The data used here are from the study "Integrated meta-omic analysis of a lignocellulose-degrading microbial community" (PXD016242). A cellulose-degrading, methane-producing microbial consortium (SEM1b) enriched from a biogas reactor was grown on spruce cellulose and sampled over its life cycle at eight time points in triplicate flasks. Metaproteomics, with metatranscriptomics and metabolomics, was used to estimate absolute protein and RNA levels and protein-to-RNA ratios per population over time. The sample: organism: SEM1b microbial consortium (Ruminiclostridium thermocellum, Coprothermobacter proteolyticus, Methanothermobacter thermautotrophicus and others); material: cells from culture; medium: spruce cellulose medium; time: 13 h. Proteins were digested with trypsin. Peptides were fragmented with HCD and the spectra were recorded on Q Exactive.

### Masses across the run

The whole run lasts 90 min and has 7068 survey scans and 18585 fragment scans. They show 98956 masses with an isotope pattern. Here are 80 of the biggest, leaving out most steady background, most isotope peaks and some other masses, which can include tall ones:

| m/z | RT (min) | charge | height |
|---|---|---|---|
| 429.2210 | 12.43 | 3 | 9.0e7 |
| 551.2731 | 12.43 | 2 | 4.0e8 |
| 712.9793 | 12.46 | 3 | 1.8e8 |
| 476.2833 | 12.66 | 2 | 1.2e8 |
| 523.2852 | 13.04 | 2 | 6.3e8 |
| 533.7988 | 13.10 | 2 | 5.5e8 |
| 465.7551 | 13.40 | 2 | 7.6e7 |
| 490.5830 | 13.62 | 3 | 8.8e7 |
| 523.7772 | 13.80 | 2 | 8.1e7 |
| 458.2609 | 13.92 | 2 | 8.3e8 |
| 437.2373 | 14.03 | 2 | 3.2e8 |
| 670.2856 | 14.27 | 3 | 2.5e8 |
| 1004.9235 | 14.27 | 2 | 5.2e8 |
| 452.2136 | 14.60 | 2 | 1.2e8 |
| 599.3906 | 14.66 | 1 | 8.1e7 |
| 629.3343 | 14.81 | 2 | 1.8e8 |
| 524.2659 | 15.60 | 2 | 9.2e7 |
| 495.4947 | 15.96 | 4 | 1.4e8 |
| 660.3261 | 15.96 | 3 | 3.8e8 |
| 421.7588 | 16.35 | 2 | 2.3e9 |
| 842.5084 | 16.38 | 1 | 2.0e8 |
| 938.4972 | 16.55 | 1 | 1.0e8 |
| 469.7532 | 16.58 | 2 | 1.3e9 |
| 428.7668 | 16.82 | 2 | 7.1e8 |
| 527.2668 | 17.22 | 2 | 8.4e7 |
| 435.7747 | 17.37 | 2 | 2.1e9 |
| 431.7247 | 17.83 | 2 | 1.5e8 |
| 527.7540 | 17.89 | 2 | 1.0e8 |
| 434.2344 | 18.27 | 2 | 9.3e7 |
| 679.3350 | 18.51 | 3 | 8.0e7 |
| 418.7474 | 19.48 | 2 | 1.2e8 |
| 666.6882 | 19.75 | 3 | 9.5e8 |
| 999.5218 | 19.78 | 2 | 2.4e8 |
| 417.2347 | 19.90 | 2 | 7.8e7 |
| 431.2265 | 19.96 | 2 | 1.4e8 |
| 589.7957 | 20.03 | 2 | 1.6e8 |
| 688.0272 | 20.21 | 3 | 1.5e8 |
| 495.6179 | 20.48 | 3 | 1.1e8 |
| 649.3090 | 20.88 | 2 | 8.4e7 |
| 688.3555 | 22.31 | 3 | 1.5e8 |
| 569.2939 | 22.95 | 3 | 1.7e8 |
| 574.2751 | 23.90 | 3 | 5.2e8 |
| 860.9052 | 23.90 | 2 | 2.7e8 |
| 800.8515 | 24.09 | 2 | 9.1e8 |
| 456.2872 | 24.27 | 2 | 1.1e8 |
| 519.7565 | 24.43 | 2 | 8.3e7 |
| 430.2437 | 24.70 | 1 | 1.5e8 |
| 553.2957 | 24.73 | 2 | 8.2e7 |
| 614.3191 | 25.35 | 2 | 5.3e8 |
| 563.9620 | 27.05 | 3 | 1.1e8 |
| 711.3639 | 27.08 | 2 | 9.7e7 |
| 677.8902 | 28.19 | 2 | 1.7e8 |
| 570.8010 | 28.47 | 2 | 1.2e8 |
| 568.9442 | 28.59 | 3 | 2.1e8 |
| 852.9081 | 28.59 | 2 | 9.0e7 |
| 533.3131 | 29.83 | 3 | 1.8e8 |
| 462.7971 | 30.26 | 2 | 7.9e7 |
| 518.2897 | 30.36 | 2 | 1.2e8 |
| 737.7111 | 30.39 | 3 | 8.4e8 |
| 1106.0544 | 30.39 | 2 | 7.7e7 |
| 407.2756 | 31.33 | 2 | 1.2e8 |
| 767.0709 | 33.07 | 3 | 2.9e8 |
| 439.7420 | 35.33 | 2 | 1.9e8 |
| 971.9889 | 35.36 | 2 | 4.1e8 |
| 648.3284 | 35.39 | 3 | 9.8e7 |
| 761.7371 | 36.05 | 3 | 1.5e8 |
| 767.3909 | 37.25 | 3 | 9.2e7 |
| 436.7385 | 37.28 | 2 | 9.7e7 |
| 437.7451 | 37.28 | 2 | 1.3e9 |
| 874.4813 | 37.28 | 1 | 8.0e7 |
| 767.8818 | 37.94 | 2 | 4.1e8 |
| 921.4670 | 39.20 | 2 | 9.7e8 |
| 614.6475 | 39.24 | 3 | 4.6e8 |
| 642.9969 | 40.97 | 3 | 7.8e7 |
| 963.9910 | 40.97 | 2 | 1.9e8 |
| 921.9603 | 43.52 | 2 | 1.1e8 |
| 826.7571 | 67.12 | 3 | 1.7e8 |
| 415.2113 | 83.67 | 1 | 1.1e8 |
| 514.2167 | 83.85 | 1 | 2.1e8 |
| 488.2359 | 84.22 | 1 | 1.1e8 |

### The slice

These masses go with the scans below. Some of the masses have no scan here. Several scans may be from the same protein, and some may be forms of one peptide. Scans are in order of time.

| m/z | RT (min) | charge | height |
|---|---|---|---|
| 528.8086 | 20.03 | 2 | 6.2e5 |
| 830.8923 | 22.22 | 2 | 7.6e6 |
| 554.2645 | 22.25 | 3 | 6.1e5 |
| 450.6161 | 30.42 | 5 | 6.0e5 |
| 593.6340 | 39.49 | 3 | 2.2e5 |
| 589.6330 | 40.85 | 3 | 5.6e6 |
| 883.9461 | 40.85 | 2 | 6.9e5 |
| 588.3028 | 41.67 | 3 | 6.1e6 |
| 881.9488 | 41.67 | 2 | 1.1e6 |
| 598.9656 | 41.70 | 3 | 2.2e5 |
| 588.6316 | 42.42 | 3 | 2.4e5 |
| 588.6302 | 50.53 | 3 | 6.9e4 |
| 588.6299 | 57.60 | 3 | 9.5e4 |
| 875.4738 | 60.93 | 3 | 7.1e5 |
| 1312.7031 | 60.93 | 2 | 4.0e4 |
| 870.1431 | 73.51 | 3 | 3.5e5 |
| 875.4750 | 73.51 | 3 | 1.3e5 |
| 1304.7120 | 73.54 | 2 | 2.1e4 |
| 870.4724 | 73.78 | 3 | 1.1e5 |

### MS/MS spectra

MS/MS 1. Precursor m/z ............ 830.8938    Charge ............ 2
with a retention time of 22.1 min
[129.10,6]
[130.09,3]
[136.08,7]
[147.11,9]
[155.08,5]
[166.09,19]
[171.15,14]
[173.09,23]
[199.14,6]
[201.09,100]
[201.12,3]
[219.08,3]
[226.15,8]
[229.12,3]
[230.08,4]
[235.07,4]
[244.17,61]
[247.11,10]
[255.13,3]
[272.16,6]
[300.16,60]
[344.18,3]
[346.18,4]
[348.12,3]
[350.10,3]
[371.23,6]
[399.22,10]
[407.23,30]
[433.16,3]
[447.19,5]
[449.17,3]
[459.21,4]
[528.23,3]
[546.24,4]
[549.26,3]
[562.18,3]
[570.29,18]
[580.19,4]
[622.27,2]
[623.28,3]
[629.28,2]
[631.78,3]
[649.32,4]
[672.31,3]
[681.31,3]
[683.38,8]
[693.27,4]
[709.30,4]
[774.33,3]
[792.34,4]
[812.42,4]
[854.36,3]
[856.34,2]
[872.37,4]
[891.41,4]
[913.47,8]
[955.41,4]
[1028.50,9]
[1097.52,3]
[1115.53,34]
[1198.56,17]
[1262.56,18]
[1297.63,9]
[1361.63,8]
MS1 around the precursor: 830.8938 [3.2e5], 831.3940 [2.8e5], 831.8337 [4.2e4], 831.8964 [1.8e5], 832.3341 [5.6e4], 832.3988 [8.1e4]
Putative IDs:
1. AEVVM[Oxidation]SDTEIYYPK (99%)
Protein: Pyruvate:ferredoxin oxidoreductase and related 2-oxoacid:ferredoxin oxidoreductases, gamma subunit (porG, B5Y9E1, Coprothermobacter proteolyticus)
Fragment annotation:
129.10  y1-H2O
130.09  y1-NH3
136.08  immonium Y
147.11  y1
171.15  internal VV-CO
173.09  a2
199.14  internal VV
201.09  b2
201.12  internal EV-CO
226.15  y2-H2O
229.12  internal EV
235.07  internal M[Oxidation]S
244.17  y2
247.11  internal VM[Oxidation]
272.16  a3
300.16  b3
344.18  internal TEI
346.18  internal VVM[Oxidation]
350.10  internal M[Oxidation]SD
371.23  a4
399.22  b4
407.23  y3
449.17  internal VM[Oxidation]SD
459.21  internal DTEI
549.26  y9-H2O^2
570.29  y4
631.78  y10^2
649.32  y11-CH4SO^2
672.31  y11-H2O^2
681.31  y11^2
683.38  y5
812.42  y6
913.47  y7
1028.50  y8
1097.52  y9-H2O
1115.53  y9
1198.56  y10-CH4SO
1262.56  y10
1297.63  y11-CH4SO
1361.63  y11

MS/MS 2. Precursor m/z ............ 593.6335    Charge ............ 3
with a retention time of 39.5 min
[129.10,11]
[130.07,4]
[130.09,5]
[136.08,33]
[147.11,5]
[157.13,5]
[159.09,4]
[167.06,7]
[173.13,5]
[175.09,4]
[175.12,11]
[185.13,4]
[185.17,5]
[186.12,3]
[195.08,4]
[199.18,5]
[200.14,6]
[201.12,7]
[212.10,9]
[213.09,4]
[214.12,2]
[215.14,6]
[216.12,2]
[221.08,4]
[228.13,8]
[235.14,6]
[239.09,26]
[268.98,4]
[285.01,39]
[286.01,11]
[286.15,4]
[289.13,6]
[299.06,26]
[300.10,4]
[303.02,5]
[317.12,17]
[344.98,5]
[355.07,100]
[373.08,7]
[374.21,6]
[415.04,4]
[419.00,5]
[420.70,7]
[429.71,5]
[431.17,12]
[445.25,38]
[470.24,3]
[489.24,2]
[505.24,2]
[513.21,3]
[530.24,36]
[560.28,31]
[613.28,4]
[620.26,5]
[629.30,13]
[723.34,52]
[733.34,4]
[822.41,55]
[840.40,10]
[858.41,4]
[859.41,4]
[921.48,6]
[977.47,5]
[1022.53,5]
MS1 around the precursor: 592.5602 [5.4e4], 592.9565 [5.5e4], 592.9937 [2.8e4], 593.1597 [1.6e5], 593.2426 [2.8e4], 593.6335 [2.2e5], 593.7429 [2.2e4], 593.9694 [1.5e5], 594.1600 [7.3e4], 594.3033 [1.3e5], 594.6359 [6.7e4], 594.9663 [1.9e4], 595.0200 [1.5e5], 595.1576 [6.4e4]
Putative IDs:
1. NW[Oxidation]NVVQTVVYDAAQR (75%)
Protein: Pyruvate:ferredoxin oxidoreductase and related 2-oxoacid:ferredoxin oxidoreductases, gamma subunit (porG, B5Y9E1, Coprothermobacter proteolyticus), if the peptide is right
Fragment annotation:
136.08  immonium Y
159.09  immonium W
173.13  internal TV-CO
175.12  y1
186.12  internal NV-CO
200.14  internal VQ-CO
201.12  internal TV
214.12  internal NV
228.13  internal VQ
286.15  y2-NH3
289.13  a2
300.10  b2-NH3
317.12  b2
374.21  y3
431.17  b3
445.25  y4
513.21  b4-NH3
530.24  b4
560.28  y5
629.30  b5
723.34  y6
822.41  y7
840.40  b7-H2O
858.41  b7
921.48  y8
1022.53  y9

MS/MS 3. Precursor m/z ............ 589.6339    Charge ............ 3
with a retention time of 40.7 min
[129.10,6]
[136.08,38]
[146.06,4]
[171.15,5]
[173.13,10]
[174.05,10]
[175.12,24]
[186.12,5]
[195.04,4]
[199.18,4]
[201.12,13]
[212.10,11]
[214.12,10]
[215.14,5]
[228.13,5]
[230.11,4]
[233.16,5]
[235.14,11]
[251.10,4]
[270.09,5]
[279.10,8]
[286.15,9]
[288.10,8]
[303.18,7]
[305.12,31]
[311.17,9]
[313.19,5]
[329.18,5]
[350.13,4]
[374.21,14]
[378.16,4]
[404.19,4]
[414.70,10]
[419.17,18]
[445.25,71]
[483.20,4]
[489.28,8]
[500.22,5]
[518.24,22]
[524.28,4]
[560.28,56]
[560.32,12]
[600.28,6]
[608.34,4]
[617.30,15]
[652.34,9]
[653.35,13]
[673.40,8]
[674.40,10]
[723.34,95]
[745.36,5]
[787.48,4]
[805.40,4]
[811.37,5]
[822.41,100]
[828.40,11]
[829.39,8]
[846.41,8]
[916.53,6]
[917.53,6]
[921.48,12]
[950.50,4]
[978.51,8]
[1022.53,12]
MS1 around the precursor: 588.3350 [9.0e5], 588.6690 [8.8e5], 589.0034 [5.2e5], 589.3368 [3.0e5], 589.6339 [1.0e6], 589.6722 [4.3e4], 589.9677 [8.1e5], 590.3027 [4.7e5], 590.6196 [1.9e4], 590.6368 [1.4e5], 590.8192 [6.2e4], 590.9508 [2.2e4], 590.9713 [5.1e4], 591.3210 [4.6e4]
Putative IDs:
1. NW[Trp->Kynurenin]NVVQTVVYDAAQR (90%)
Protein: Pyruvate:ferredoxin oxidoreductase and related 2-oxoacid:ferredoxin oxidoreductases, gamma subunit (porG, B5Y9E1, Coprothermobacter proteolyticus)
Fragment annotation:
136.08  immonium Y
173.13  internal TV-CO
175.12  y1
186.12  internal NV-CO
201.12  internal TV
212.10  internal QT-H2O
214.12  internal NV
228.13  internal VQ
230.11  internal QT
251.10  internal YD-CO
279.10  internal YD
286.15  y2-NH3
288.10  b2-NH3
303.18  y2
305.12  b2
311.17  internal VQT-H2O
313.19  internal NVV
329.18  internal VQT
350.13  internal YDA
374.21  y3
378.16  internal VYD
404.19  internal W[Trp->Kynurenin]NV
419.17  b3
445.25  y4
500.22  b4-H2O
518.24  b4
560.28  y5
600.28  b5-NH3
617.30  b5
723.34  y6
745.36  b6
822.41  y7
828.40  b7-H2O
846.41  b7
921.48  y8
1022.53  y9

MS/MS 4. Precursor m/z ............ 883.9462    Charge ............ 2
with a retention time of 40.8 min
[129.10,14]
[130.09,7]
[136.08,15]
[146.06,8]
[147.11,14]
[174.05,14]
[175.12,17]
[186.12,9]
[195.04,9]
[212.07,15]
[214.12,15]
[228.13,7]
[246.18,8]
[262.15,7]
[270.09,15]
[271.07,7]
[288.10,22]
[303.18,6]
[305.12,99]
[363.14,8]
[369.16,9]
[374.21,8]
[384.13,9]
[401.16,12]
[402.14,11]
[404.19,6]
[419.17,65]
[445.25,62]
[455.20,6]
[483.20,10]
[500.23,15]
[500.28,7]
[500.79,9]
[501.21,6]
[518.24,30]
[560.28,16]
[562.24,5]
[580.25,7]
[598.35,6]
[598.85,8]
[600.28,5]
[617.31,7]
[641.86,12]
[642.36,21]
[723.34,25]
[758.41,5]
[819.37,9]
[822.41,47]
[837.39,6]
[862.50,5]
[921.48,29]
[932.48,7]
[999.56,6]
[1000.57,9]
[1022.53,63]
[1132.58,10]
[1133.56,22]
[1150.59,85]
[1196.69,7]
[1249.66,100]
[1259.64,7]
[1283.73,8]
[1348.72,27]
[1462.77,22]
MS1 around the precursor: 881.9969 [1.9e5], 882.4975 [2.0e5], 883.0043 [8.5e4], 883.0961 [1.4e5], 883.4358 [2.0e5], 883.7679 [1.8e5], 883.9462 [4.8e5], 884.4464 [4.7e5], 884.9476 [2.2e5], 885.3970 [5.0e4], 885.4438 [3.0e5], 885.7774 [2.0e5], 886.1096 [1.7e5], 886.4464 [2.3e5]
The same neutral mass as scan 3, in a different charge state and at about the same time. Recurring here: that scan's y2, y3, y4, y5, y6, y7, y8 and y9.
Putative IDs:
1. NW[Trp->Kynurenin]NVVQTVVYDAAQR (90%)
Protein: Pyruvate:ferredoxin oxidoreductase and related 2-oxoacid:ferredoxin oxidoreductases, gamma subunit (porG, B5Y9E1, Coprothermobacter proteolyticus)
Fragment annotation:
136.08  immonium Y
175.12  y1
186.12  internal NV-CO
214.12  internal NV
228.13  internal VQ
288.10  b2-NH3
303.18  y2
305.12  b2
374.21  y3
401.16  b3-H2O
402.14  b3-NH3
404.19  internal W[Trp->Kynurenin]NV
419.17  b3
445.25  y4
500.23  b4-H2O
501.21  b4-NH3
518.24  b4
560.28  y5
600.28  b5-NH3
617.31  b5
723.34  y6
822.41  y7
921.48  y8
1022.53  y9
1132.58  y10-H2O
1133.56  y10-NH3
1150.59  y10
1249.66  y11
1348.72  y12
1462.77  y13

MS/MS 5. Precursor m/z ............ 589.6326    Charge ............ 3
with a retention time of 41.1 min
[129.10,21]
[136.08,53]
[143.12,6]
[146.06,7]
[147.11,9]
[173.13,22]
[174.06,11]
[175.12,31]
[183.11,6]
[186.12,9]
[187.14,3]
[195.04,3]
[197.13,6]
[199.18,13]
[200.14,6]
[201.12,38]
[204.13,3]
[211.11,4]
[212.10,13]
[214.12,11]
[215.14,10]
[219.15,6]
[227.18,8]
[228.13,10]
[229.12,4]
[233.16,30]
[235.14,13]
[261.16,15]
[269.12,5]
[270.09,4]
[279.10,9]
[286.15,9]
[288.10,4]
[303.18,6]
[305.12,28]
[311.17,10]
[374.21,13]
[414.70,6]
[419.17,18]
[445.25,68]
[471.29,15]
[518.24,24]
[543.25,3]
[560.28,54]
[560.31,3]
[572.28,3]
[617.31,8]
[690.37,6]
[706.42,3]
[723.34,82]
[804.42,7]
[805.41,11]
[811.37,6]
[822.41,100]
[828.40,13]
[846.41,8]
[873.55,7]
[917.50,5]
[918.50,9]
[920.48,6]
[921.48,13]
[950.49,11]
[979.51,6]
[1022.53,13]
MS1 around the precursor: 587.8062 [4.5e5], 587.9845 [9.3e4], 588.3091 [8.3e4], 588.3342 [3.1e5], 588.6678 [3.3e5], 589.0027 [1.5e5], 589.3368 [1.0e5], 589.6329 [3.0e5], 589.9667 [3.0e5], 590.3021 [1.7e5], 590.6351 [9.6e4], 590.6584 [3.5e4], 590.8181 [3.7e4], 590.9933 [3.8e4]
Same neutral mass as scan 4, in a different charge state and at about the same time. Recurring here: scan 4's y2, y3, y4, y5, y6, y7, y8 and y9.
Putative IDs:
1. NW[Trp->Kynurenin]NVVQTVVYDAAQR (90%)
Protein: Pyruvate:ferredoxin oxidoreductase and related 2-oxoacid:ferredoxin oxidoreductases, gamma subunit (porG, B5Y9E1, Coprothermobacter proteolyticus)
Fragment annotation:
136.08  immonium Y
173.13  internal TV-CO
175.12  y1
183.11  internal TV-H2O
186.12  internal NV-CO
200.14  internal VQ-CO
201.12  internal TV
214.12  internal NV
228.13  internal VQ
279.10  internal YD
286.15  y2-NH3
288.10  b2-NH3
303.18  y2
305.12  b2
374.21  y3
419.17  b3
445.25  y4
518.24  b4
543.25  y5-NH3
560.28  y5
617.31  b5
723.34  y6
822.41  y7
828.40  b7-H2O
846.41  b7
921.48  y8
1022.53  y9

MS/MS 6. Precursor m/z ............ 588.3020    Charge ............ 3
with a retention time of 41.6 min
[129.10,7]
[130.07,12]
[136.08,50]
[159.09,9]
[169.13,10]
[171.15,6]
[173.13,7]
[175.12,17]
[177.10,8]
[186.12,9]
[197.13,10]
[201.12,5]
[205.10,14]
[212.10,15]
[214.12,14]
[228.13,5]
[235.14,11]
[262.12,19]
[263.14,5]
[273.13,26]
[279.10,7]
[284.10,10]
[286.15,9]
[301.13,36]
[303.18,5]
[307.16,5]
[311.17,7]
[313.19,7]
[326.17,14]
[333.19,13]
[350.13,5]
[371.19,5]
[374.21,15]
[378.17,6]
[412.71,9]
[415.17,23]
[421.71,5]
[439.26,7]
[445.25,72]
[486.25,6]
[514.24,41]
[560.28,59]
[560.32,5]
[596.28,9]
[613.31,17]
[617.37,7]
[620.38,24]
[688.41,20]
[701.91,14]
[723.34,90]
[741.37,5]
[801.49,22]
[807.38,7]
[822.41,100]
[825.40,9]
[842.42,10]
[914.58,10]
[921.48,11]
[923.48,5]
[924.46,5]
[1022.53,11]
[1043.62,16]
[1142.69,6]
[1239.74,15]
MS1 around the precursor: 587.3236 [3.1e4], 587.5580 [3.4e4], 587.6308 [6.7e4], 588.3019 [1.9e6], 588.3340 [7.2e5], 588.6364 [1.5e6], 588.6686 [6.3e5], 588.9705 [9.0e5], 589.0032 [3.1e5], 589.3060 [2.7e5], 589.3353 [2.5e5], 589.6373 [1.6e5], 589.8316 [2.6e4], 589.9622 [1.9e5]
Compared with scan 5, the neutral mass is about 3.99 Da lighter. Shared peaks include that scan's y2, y3, y4, y5, y6, y7, y8 and y9. Shifted by that mass: that scan's b2 to 301.13, b3 to 415.17, b4 to 514.24, b5 to 613.31, b7 to 842.42.
Putative IDs:
1. NWNVVQTVVYDAAQR (99%)
Protein: Pyruvate:ferredoxin oxidoreductase and related 2-oxoacid:ferredoxin oxidoreductases, gamma subunit (porG, B5Y9E1, Coprothermobacter proteolyticus)
Fragment annotation:
136.08  immonium Y
159.09  immonium W
173.13  internal TV-CO
175.12  y1
186.12  internal NV-CO
201.12  internal TV
214.12  internal NV
228.13  internal VQ
235.14  internal VY-CO
263.14  internal VY
273.13  a2
279.10  internal YD
284.10  b2-NH3
286.15  y2-NH3
301.13  b2
303.18  y2
313.19  internal NVV
350.13  internal YDA
374.21  y3
378.17  internal VYD
415.17  b3
445.25  y4
486.25  a4
514.24  b4
560.28  y5
596.28  b5-NH3
613.31  b5
723.34  y6
741.37  b6
822.41  y7
842.42  b7
921.48  y8
923.48  b8-H2O
924.46  b8-NH3
1022.53  y9

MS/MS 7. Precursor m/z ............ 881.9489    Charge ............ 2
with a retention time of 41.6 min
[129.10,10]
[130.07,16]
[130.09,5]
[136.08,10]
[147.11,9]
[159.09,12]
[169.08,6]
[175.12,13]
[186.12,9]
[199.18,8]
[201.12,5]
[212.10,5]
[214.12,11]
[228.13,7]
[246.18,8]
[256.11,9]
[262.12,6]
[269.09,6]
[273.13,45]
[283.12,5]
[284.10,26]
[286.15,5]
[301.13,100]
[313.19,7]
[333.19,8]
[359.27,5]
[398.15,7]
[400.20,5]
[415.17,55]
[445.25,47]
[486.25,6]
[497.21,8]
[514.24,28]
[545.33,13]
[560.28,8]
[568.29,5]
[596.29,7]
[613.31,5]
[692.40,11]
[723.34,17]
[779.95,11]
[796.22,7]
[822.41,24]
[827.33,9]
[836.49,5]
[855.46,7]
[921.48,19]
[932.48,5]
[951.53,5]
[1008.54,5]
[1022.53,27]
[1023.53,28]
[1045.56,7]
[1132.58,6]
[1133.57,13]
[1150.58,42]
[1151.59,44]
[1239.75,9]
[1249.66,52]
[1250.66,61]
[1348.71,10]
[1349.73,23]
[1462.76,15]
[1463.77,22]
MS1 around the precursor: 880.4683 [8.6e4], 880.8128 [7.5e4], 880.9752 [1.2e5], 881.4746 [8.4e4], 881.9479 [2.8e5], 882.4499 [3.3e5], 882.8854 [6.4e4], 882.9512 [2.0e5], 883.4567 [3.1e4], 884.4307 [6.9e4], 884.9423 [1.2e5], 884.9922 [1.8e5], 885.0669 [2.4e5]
Same neutral mass as scan 6, in a different charge state and at about the same time. Shared peaks include scan 6's b5, y1, y4, y5, y6, y7, y8 and y9.
Putative IDs:
1. NWNVVQTVVYDAAQR (99%)
Protein: Pyruvate:ferredoxin oxidoreductase and related 2-oxoacid:ferredoxin oxidoreductases, gamma subunit (porG, B5Y9E1, Coprothermobacter proteolyticus)
Fragment annotation:
136.08  immonium Y
159.09  immonium W
175.12  y1
186.12  internal NV-CO
201.12  internal TV
214.12  internal NV
228.13  internal VQ
273.13  a2
283.12  b2-H2O
284.10  b2-NH3
286.15  y2-NH3
301.13  b2
313.19  internal NVV
398.15  b3-NH3
400.20  internal WNV
415.17  b3
445.25  y4
486.25  a4
497.21  b4-NH3
514.24  b4
560.28  y5
596.29  b5-NH3
613.31  b5
723.34  y6
822.41  y7
921.48  y8
1022.53  y9
1023.53  b9-NH3
1132.58  y10-H2O
1133.57  y10-NH3
1150.58  y10
1151.59  y10+i
1249.66  y11
1250.66  y11+i
1348.71  y12
1462.76  y13
1463.77  y13+i

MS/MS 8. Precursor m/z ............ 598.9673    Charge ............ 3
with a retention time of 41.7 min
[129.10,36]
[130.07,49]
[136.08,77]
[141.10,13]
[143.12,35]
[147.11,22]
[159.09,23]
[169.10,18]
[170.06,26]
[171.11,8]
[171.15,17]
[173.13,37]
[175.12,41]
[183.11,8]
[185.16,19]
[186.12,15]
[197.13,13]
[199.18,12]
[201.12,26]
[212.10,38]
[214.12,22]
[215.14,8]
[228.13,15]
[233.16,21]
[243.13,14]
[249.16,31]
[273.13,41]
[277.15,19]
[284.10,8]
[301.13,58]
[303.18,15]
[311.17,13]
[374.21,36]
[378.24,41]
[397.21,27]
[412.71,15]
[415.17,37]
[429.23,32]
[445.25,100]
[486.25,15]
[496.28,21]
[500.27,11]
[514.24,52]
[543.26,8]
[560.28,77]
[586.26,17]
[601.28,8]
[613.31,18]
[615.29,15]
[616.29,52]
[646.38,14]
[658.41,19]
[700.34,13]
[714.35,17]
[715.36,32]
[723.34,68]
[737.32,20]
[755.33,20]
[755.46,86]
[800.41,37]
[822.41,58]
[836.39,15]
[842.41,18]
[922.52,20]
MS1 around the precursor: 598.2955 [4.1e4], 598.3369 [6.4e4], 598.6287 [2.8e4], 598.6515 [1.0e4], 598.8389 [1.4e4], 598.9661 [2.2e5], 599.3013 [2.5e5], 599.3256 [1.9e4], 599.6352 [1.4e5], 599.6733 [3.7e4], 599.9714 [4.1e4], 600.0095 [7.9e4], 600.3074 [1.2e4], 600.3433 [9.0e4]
Putative IDs: no peptide assigned

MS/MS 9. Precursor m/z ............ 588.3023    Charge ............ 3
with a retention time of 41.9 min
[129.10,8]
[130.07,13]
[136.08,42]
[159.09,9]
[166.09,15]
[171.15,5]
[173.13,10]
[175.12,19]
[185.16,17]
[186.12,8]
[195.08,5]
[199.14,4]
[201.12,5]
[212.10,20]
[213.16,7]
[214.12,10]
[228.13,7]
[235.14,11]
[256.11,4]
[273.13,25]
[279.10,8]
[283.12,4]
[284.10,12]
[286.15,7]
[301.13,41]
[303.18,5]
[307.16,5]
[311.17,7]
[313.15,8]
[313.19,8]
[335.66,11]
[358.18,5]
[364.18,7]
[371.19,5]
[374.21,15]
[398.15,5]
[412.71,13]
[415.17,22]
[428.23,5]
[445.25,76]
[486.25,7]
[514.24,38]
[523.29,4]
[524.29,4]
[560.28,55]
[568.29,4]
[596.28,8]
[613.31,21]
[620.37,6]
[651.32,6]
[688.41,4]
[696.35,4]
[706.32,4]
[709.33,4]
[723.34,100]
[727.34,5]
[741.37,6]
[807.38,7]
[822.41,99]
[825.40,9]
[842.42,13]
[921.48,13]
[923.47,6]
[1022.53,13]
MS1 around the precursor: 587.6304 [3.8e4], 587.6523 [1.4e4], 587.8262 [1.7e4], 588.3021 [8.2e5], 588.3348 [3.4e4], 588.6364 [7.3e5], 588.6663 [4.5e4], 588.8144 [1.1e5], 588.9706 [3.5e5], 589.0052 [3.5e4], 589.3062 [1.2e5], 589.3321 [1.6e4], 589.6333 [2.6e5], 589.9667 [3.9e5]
Same precursor as scan 6 and at about the same time. The peaks in common include that scan's y2, y3, y4, y5, y6, y7, y8 and y9.
Putative IDs:
1. NWNVVQTVVYDAAQR (99%)
Protein: Pyruvate:ferredoxin oxidoreductase and related 2-oxoacid:ferredoxin oxidoreductases, gamma subunit (porG, B5Y9E1, Coprothermobacter proteolyticus)
Fragment annotation:
136.08  immonium Y
159.09  immonium W
171.15  internal VV-CO
173.13  internal TV-CO
175.12  y1
186.12  internal NV-CO
199.14  internal VV
201.12  internal TV
214.12  internal NV
228.13  internal VQ
273.13  a2
279.10  internal YD
283.12  b2-H2O
284.10  b2-NH3
286.15  y2-NH3
301.13  b2
303.18  y2
313.19  internal NVV
374.21  y3
398.15  b3-NH3
415.17  b3
428.23  y4-NH3
445.25  y4
486.25  a4
514.24  b4
560.28  y5
596.28  b5-NH3
613.31  b5
706.32  y6-NH3
723.34  y6
741.37  b6
822.41  y7
842.42  b7
921.48  y8
923.47  b8-H2O
1022.53  y9

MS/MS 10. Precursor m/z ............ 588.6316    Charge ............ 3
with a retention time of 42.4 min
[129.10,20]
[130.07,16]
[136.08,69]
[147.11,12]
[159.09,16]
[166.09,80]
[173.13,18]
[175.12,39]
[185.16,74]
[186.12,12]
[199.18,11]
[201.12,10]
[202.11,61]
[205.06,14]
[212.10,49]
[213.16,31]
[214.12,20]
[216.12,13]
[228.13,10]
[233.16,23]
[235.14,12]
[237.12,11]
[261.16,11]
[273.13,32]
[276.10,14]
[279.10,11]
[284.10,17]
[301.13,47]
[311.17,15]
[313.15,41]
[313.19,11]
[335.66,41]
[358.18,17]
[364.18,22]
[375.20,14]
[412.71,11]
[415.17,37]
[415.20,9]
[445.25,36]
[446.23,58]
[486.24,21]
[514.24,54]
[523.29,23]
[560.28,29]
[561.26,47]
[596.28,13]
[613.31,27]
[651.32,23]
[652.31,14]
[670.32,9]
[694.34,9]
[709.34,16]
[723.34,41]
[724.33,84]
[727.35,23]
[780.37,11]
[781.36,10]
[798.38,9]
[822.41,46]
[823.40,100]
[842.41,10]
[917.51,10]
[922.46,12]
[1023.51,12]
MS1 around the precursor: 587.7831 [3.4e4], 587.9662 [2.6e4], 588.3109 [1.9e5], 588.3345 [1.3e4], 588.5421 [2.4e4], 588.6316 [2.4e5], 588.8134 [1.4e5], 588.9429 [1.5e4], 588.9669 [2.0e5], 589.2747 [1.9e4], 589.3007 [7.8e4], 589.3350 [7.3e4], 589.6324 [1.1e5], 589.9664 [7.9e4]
Relative to scan 9, this peptide measures about 0.99 Da heavier. Shared peaks include that scan's b2, b3, b4, b5, b7 and y1. Shifted by that mass: that scan's y3 to 375.20, y4 to 446.23, y5 to 561.26, y6 to 724.33, y7 to 823.40.
Putative IDs:
1. NWNVVQTVVYDAAQ[Deamidated]R (98%)
Protein: Pyruvate:ferredoxin oxidoreductase and related 2-oxoacid:ferredoxin oxidoreductases, gamma subunit (porG, B5Y9E1, Coprothermobacter proteolyticus)
Fragment annotation:
136.08  immonium Y
159.09  immonium W
173.13  internal TV-CO
175.12  y1
186.12  internal NV-CO
201.12  internal TV
214.12  internal NV
228.13  internal VQ
273.13  a2
279.10  internal YD
284.10  b2-NH3
301.13  b2
313.19  internal NVV
375.20  y3
415.17  b3
446.23  y4
514.24  b4
561.26  y5
596.28  b5-NH3
613.31  b5
724.33  y6
823.40  y7
842.41  b7
922.46  y8
1023.51  y9

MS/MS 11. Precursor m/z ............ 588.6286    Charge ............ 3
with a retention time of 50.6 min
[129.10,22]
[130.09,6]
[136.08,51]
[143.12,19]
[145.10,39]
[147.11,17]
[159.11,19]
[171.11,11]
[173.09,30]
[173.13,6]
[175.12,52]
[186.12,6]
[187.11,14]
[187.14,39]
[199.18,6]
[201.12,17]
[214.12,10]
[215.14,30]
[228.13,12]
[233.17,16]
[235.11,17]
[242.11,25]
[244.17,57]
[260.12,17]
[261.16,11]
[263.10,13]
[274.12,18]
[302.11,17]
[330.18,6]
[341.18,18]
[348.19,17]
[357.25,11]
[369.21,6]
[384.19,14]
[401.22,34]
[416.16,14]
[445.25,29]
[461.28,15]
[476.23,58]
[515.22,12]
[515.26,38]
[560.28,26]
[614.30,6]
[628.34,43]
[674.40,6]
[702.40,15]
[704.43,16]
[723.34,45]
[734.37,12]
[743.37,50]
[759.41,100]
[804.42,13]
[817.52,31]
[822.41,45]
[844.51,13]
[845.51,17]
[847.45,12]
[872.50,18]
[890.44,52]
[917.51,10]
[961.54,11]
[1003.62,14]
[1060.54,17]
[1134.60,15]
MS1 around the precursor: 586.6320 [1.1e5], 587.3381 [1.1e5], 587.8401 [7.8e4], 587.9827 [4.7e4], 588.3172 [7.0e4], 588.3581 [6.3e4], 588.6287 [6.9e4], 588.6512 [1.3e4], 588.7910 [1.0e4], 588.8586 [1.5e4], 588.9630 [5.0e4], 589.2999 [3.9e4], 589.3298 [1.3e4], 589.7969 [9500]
Compared with scan 9, the neutral mass is about 0.98 Da heavier. Shared peaks include scan 9's y1, y4, y5, y6 and y7. Moved by the same mass: scan 9's b2 to 302.11, b3 to 416.16, b4 to 515.22, b5 to 614.30.
Putative IDs:
1. N[Deamidated]WNVVQTVVYDAAQR (95%)
Protein: Pyruvate:ferredoxin oxidoreductase and related 2-oxoacid:ferredoxin oxidoreductases, gamma subunit (porG, B5Y9E1, Coprothermobacter proteolyticus)
Fragment annotation:
136.08  immonium Y
175.12  y1
274.12  a2
302.11  b2
416.16  b3
445.25  y4
515.22  b4
560.28  y5
614.30  b5
723.34  y6
822.41  y7

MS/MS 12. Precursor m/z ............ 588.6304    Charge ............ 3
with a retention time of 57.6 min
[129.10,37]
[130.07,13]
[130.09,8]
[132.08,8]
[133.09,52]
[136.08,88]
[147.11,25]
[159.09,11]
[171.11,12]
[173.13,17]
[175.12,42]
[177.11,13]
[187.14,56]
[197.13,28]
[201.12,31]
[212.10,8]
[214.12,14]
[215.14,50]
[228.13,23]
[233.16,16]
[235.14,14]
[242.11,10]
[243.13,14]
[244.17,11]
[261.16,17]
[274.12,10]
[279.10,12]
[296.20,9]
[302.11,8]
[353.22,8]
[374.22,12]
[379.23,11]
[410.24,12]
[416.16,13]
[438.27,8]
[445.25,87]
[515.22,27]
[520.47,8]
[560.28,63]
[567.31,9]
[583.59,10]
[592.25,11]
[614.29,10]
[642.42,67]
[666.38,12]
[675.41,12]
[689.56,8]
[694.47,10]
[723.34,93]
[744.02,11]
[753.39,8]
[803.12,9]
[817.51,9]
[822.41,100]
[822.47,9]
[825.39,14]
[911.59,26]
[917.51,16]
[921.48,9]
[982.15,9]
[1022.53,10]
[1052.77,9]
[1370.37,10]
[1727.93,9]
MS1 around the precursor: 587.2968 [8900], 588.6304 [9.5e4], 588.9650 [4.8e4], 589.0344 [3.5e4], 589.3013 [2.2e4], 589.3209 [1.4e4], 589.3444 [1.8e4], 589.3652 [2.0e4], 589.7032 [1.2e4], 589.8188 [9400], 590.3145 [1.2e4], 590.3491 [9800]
Same precursor as scan 11, but 7 min later. The peaks in common include scan 11's b3, b4, b5, y1, y4, y5, y6 and y7.
Putative IDs:
1. N[Deamidated]WNVVQTVVYDAAQR (95%)
Protein: Pyruvate:ferredoxin oxidoreductase and related 2-oxoacid:ferredoxin oxidoreductases, gamma subunit (porG, B5Y9E1, Coprothermobacter proteolyticus)
Fragment annotation:
136.08  immonium Y
159.09  immonium W
173.13  internal TV-CO
175.12  y1
201.12  internal TV
214.12  internal NV
228.13  internal VQ
274.12  a2
279.10  internal YD
302.11  b2
374.22  y3
416.16  b3
445.25  y4
515.22  b4
560.28  y5
614.29  b5
723.34  y6
822.41  y7
825.39  b7-H2O
921.48  y8
1022.53  y9

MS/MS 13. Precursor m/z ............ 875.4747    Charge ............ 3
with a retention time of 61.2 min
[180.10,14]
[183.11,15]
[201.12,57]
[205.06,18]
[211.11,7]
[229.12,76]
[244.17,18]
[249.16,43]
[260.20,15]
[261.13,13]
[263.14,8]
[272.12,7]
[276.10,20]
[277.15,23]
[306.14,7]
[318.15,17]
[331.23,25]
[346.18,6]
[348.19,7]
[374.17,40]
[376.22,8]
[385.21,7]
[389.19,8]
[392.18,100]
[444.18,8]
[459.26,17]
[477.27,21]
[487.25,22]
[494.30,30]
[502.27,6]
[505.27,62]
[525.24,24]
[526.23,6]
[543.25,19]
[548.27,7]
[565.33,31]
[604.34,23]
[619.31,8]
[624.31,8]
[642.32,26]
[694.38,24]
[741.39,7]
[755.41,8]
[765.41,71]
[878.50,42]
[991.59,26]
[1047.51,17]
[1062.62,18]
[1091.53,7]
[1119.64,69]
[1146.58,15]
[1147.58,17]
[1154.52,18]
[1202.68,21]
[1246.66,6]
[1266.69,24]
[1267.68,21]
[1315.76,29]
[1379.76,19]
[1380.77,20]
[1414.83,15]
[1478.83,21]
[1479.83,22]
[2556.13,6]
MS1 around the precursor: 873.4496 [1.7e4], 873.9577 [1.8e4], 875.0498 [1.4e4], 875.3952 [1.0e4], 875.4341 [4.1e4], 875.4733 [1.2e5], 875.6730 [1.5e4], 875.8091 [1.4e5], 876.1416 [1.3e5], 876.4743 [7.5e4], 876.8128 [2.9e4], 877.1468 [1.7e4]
Putative IDs:
1. EVYIVGSGGQGVVLM[Oxidation]GALLAEAYALK (99%)
Protein: Pyruvate:ferredoxin oxidoreductase and related 2-oxoacid:ferredoxin oxidoreductases, gamma subunit (porG, B5Y9E1, Coprothermobacter proteolyticus)
Fragment annotation:
201.12  a2
205.06  internal M[Oxidation]G
211.11  b2-H2O
229.12  b2
249.16  internal YI-CO
260.20  y2
261.13  internal LM[Oxidation]
263.14  internal VY
272.12  internal AEA
276.10  internal M[Oxidation]GA
277.15  internal YI
306.14  internal AYA
318.15  internal LM[Oxidation]G
331.23  y3
348.19  internal YAL
374.17  b3-H2O
376.22  internal VYI
385.21  internal LAEA
389.19  internal LM[Oxidation]GA
392.18  b3
459.26  internal VVLM[Oxidation]
477.27  y4-NH3
487.25  b4-H2O
494.30  y4
505.27  b4
565.33  y5
604.34  b5
694.38  y6
765.41  y7
878.50  y8
991.59  y9
1047.51  b11
1062.62  y10
1119.64  y11
1146.58  b12
1147.58  b12+i
1202.68  y12-CH4SO
1266.69  y12
1315.76  y13-CH4SO
1379.76  y13
1380.77  y13+i
1414.83  y14-CH4SO
1478.83  y14
1479.83  y14+i

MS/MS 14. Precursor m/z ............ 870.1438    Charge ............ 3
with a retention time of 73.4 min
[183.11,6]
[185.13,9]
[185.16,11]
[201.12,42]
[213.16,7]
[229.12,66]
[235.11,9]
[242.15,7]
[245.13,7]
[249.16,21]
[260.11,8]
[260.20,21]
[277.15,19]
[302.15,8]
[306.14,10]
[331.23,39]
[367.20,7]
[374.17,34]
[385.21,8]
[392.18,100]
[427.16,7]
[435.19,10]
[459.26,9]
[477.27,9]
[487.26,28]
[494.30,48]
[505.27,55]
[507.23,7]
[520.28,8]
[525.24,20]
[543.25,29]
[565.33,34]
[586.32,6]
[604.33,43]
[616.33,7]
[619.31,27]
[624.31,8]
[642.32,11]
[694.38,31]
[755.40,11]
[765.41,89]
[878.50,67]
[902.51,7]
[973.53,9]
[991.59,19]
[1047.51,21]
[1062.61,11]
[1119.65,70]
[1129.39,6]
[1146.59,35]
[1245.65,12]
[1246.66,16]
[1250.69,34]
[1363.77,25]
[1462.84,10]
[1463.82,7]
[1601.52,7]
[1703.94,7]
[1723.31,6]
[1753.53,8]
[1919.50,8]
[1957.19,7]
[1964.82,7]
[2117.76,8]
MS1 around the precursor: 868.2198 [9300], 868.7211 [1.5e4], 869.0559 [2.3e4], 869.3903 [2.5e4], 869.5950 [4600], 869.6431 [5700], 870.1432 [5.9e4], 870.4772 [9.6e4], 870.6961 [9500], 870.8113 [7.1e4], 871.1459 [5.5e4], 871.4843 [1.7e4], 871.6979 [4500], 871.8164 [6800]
Compared with scan 13, this peptide measures about 15.99 Da lighter. The peaks in common include scan 13's y4, y5, y6, y7, y8, y9, y10 and y11. Shifted by that mass: that scan's y12 to 1250.69, y13 to 1363.77, y14 to 1462.84.
Putative IDs:
1. EVYIVGSGGQGVVLMGALLAEAYALK (99%)
Protein: Pyruvate:ferredoxin oxidoreductase and related 2-oxoacid:ferredoxin oxidoreductases, gamma subunit (porG, B5Y9E1, Coprothermobacter proteolyticus)
Fragment annotation:
185.13  internal AL
185.16  internal IV-CO
201.12  a2
213.16  internal IV
229.12  b2
235.11  internal AY
242.15  internal GAL
245.13  internal LM
249.16  internal YI-CO
260.11  internal MGA
260.20  y2
277.15  internal YI
302.15  internal LMG
306.14  internal AYA
331.23  y3
374.17  b3-H2O
385.21  internal LAEA
392.18  b3
435.19  internal AEAY
477.27  y4-NH3
487.26  b4-H2O
494.30  y4
505.27  b4
565.33  y5
586.32  b5-H2O
604.33  b5
694.38  y6
765.41  y7
878.50  y8
902.51  y18^2
991.59  y9
1047.51  b11
1062.61  y10
1119.65  y11
1146.59  b12
1245.65  b13
1246.66  b13+i
1250.69  y12
1363.77  y13
1462.84  y14

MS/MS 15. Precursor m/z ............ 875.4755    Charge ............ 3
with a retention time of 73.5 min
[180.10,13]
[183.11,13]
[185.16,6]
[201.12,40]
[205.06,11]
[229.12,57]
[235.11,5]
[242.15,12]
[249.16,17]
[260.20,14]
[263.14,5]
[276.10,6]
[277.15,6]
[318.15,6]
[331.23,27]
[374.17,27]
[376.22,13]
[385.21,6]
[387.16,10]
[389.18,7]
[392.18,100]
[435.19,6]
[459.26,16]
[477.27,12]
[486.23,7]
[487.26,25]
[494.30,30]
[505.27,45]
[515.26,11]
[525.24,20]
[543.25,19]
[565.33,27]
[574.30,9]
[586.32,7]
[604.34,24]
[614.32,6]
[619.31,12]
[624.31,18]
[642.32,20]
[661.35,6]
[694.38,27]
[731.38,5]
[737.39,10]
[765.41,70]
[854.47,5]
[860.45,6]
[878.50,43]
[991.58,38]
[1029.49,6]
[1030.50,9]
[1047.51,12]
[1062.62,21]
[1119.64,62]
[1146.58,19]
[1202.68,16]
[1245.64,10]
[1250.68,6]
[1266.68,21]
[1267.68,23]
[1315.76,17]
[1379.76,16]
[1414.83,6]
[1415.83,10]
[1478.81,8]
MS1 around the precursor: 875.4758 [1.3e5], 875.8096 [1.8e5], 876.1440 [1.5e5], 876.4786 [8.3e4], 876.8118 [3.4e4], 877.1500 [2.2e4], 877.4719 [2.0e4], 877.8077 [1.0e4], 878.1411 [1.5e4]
Same precursor as scan 13, but 12 min later. Shared peaks include scan 13's y6, y7, y8, y9, y10, y11, y12 and y13.
Putative IDs:
1. EVYIVGSGGQGVVLM[Oxidation]GALLAEAYALK (99%)
Protein: Pyruvate:ferredoxin oxidoreductase and related 2-oxoacid:ferredoxin oxidoreductases, gamma subunit (porG, B5Y9E1, Coprothermobacter proteolyticus)
Fragment annotation:
201.12  a2
205.06  internal M[Oxidation]G
229.12  b2
235.11  internal AY
242.15  internal GAL
249.16  internal YI-CO
260.20  y2
263.14  internal VY
276.10  internal M[Oxidation]GA
277.15  internal YI
318.15  internal LM[Oxidation]G
331.23  y3
374.17  b3-H2O
376.22  internal VYI
385.21  internal LAEA
389.18  internal LM[Oxidation]GA
392.18  b3
435.19  internal AEAY
459.26  internal VVLM[Oxidation]
477.27  y4-NH3
487.26  b4-H2O
494.30  y4
505.27  b4
565.33  y5
586.32  b5-H2O
604.34  b5
661.35  b6
694.38  y6
765.41  y7
878.50  y8
991.58  y9
1029.49  b11-H2O
1047.51  b11
1062.62  y10
1119.64  y11
1146.58  b12
1202.68  y12-CH4SO
1245.64  b13
1266.68  y12
1267.68  y12+i
1315.76  y13-CH4SO
1379.76  y13
1414.83  y14-CH4SO

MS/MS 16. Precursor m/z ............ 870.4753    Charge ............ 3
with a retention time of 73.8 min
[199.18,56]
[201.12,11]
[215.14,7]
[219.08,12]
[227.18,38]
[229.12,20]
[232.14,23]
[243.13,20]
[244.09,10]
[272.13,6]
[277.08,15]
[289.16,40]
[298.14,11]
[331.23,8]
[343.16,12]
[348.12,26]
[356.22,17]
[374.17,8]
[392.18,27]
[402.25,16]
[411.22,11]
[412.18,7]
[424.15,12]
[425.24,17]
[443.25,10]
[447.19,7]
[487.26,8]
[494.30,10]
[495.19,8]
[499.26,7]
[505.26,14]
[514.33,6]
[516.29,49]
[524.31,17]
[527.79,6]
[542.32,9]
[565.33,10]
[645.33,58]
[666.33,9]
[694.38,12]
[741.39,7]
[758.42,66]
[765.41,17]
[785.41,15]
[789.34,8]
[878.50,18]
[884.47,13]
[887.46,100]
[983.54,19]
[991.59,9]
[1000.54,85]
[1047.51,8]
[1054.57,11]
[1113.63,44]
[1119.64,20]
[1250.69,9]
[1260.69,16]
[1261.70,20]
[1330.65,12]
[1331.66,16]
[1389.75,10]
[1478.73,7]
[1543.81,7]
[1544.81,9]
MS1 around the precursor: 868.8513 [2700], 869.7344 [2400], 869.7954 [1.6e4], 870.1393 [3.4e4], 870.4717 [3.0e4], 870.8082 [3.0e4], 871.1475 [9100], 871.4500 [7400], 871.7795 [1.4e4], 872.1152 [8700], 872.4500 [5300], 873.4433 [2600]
Putative IDs:
1. EVYIVGSGGQGVVLMGALLAEAYALK with an M+1 precursor (99%)
Protein: Pyruvate:ferredoxin oxidoreductase and related 2-oxoacid:ferredoxin oxidoreductases, gamma subunit (porG, B5Y9E1, Coprothermobacter proteolyticus)
Fragment annotation:
201.12  a2
229.12  b2
331.23  y3
374.17  b3-H2O
392.18  b3
487.26  b4-H2O
494.30  y4
505.26  b4
565.33  y5
694.38  y6
765.41  y7
878.50  y8
991.59  y9
1047.51  b11
1119.64  y11
1250.69  y12

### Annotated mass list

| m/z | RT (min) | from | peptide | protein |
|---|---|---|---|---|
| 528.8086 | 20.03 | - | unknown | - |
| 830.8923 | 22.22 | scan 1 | AEVVM[Oxidation]SDTEIYYPK | porG |
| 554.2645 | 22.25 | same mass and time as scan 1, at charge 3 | AEVVM[Oxidation]SDTEIYYPK | porG |
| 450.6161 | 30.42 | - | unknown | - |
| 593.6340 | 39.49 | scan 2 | NW[Oxidation]NVVQTVVYDAAQR (uncertain) | porG, if the peptide is right |
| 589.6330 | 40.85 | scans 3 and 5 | NW[Trp->Kynurenin]NVVQTVVYDAAQR | porG |
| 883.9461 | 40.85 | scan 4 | NW[Trp->Kynurenin]NVVQTVVYDAAQR | porG |
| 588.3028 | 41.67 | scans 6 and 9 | NWNVVQTVVYDAAQR | porG |
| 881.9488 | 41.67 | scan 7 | NWNVVQTVVYDAAQR | porG |
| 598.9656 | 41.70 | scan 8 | unknown | - |
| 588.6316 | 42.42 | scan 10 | NWNVVQTVVYDAAQ[Deamidated]R | porG |
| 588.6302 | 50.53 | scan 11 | N[Deamidated]WNVVQTVVYDAAQR | porG |
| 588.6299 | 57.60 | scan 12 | N[Deamidated]WNVVQTVVYDAAQR | porG |
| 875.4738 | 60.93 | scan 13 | EVYIVGSGGQGVVLM[Oxidation]GALLAEAYALK | porG |
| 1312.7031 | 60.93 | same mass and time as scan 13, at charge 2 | EVYIVGSGGQGVVLM[Oxidation]GALLAEAYALK | porG |
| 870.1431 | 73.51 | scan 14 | EVYIVGSGGQGVVLMGALLAEAYALK | porG |
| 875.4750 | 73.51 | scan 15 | EVYIVGSGGQGVVLM[Oxidation]GALLAEAYALK | porG |
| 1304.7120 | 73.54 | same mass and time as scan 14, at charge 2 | EVYIVGSGGQGVVLMGALLAEAYALK | porG |
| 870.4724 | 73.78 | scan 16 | EVYIVGSGGQGVVLMGALLAEAYALK with an M+1 precursor | porG |

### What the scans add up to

- Scans 1, 3, 4, 5, 6, 7, 9, 10, 11, 12, 13, 14, 15 and 16: 3 peptides of Pyruvate:ferredoxin oxidoreductase and related 2-oxoacid:ferredoxin oxidoreductases, gamma subunit (porG, B5Y9E1, Coprothermobacter proteolyticus). These scans cover residues 4-44 and 50-63 of its 177 residues. Scan 2 may belong here too.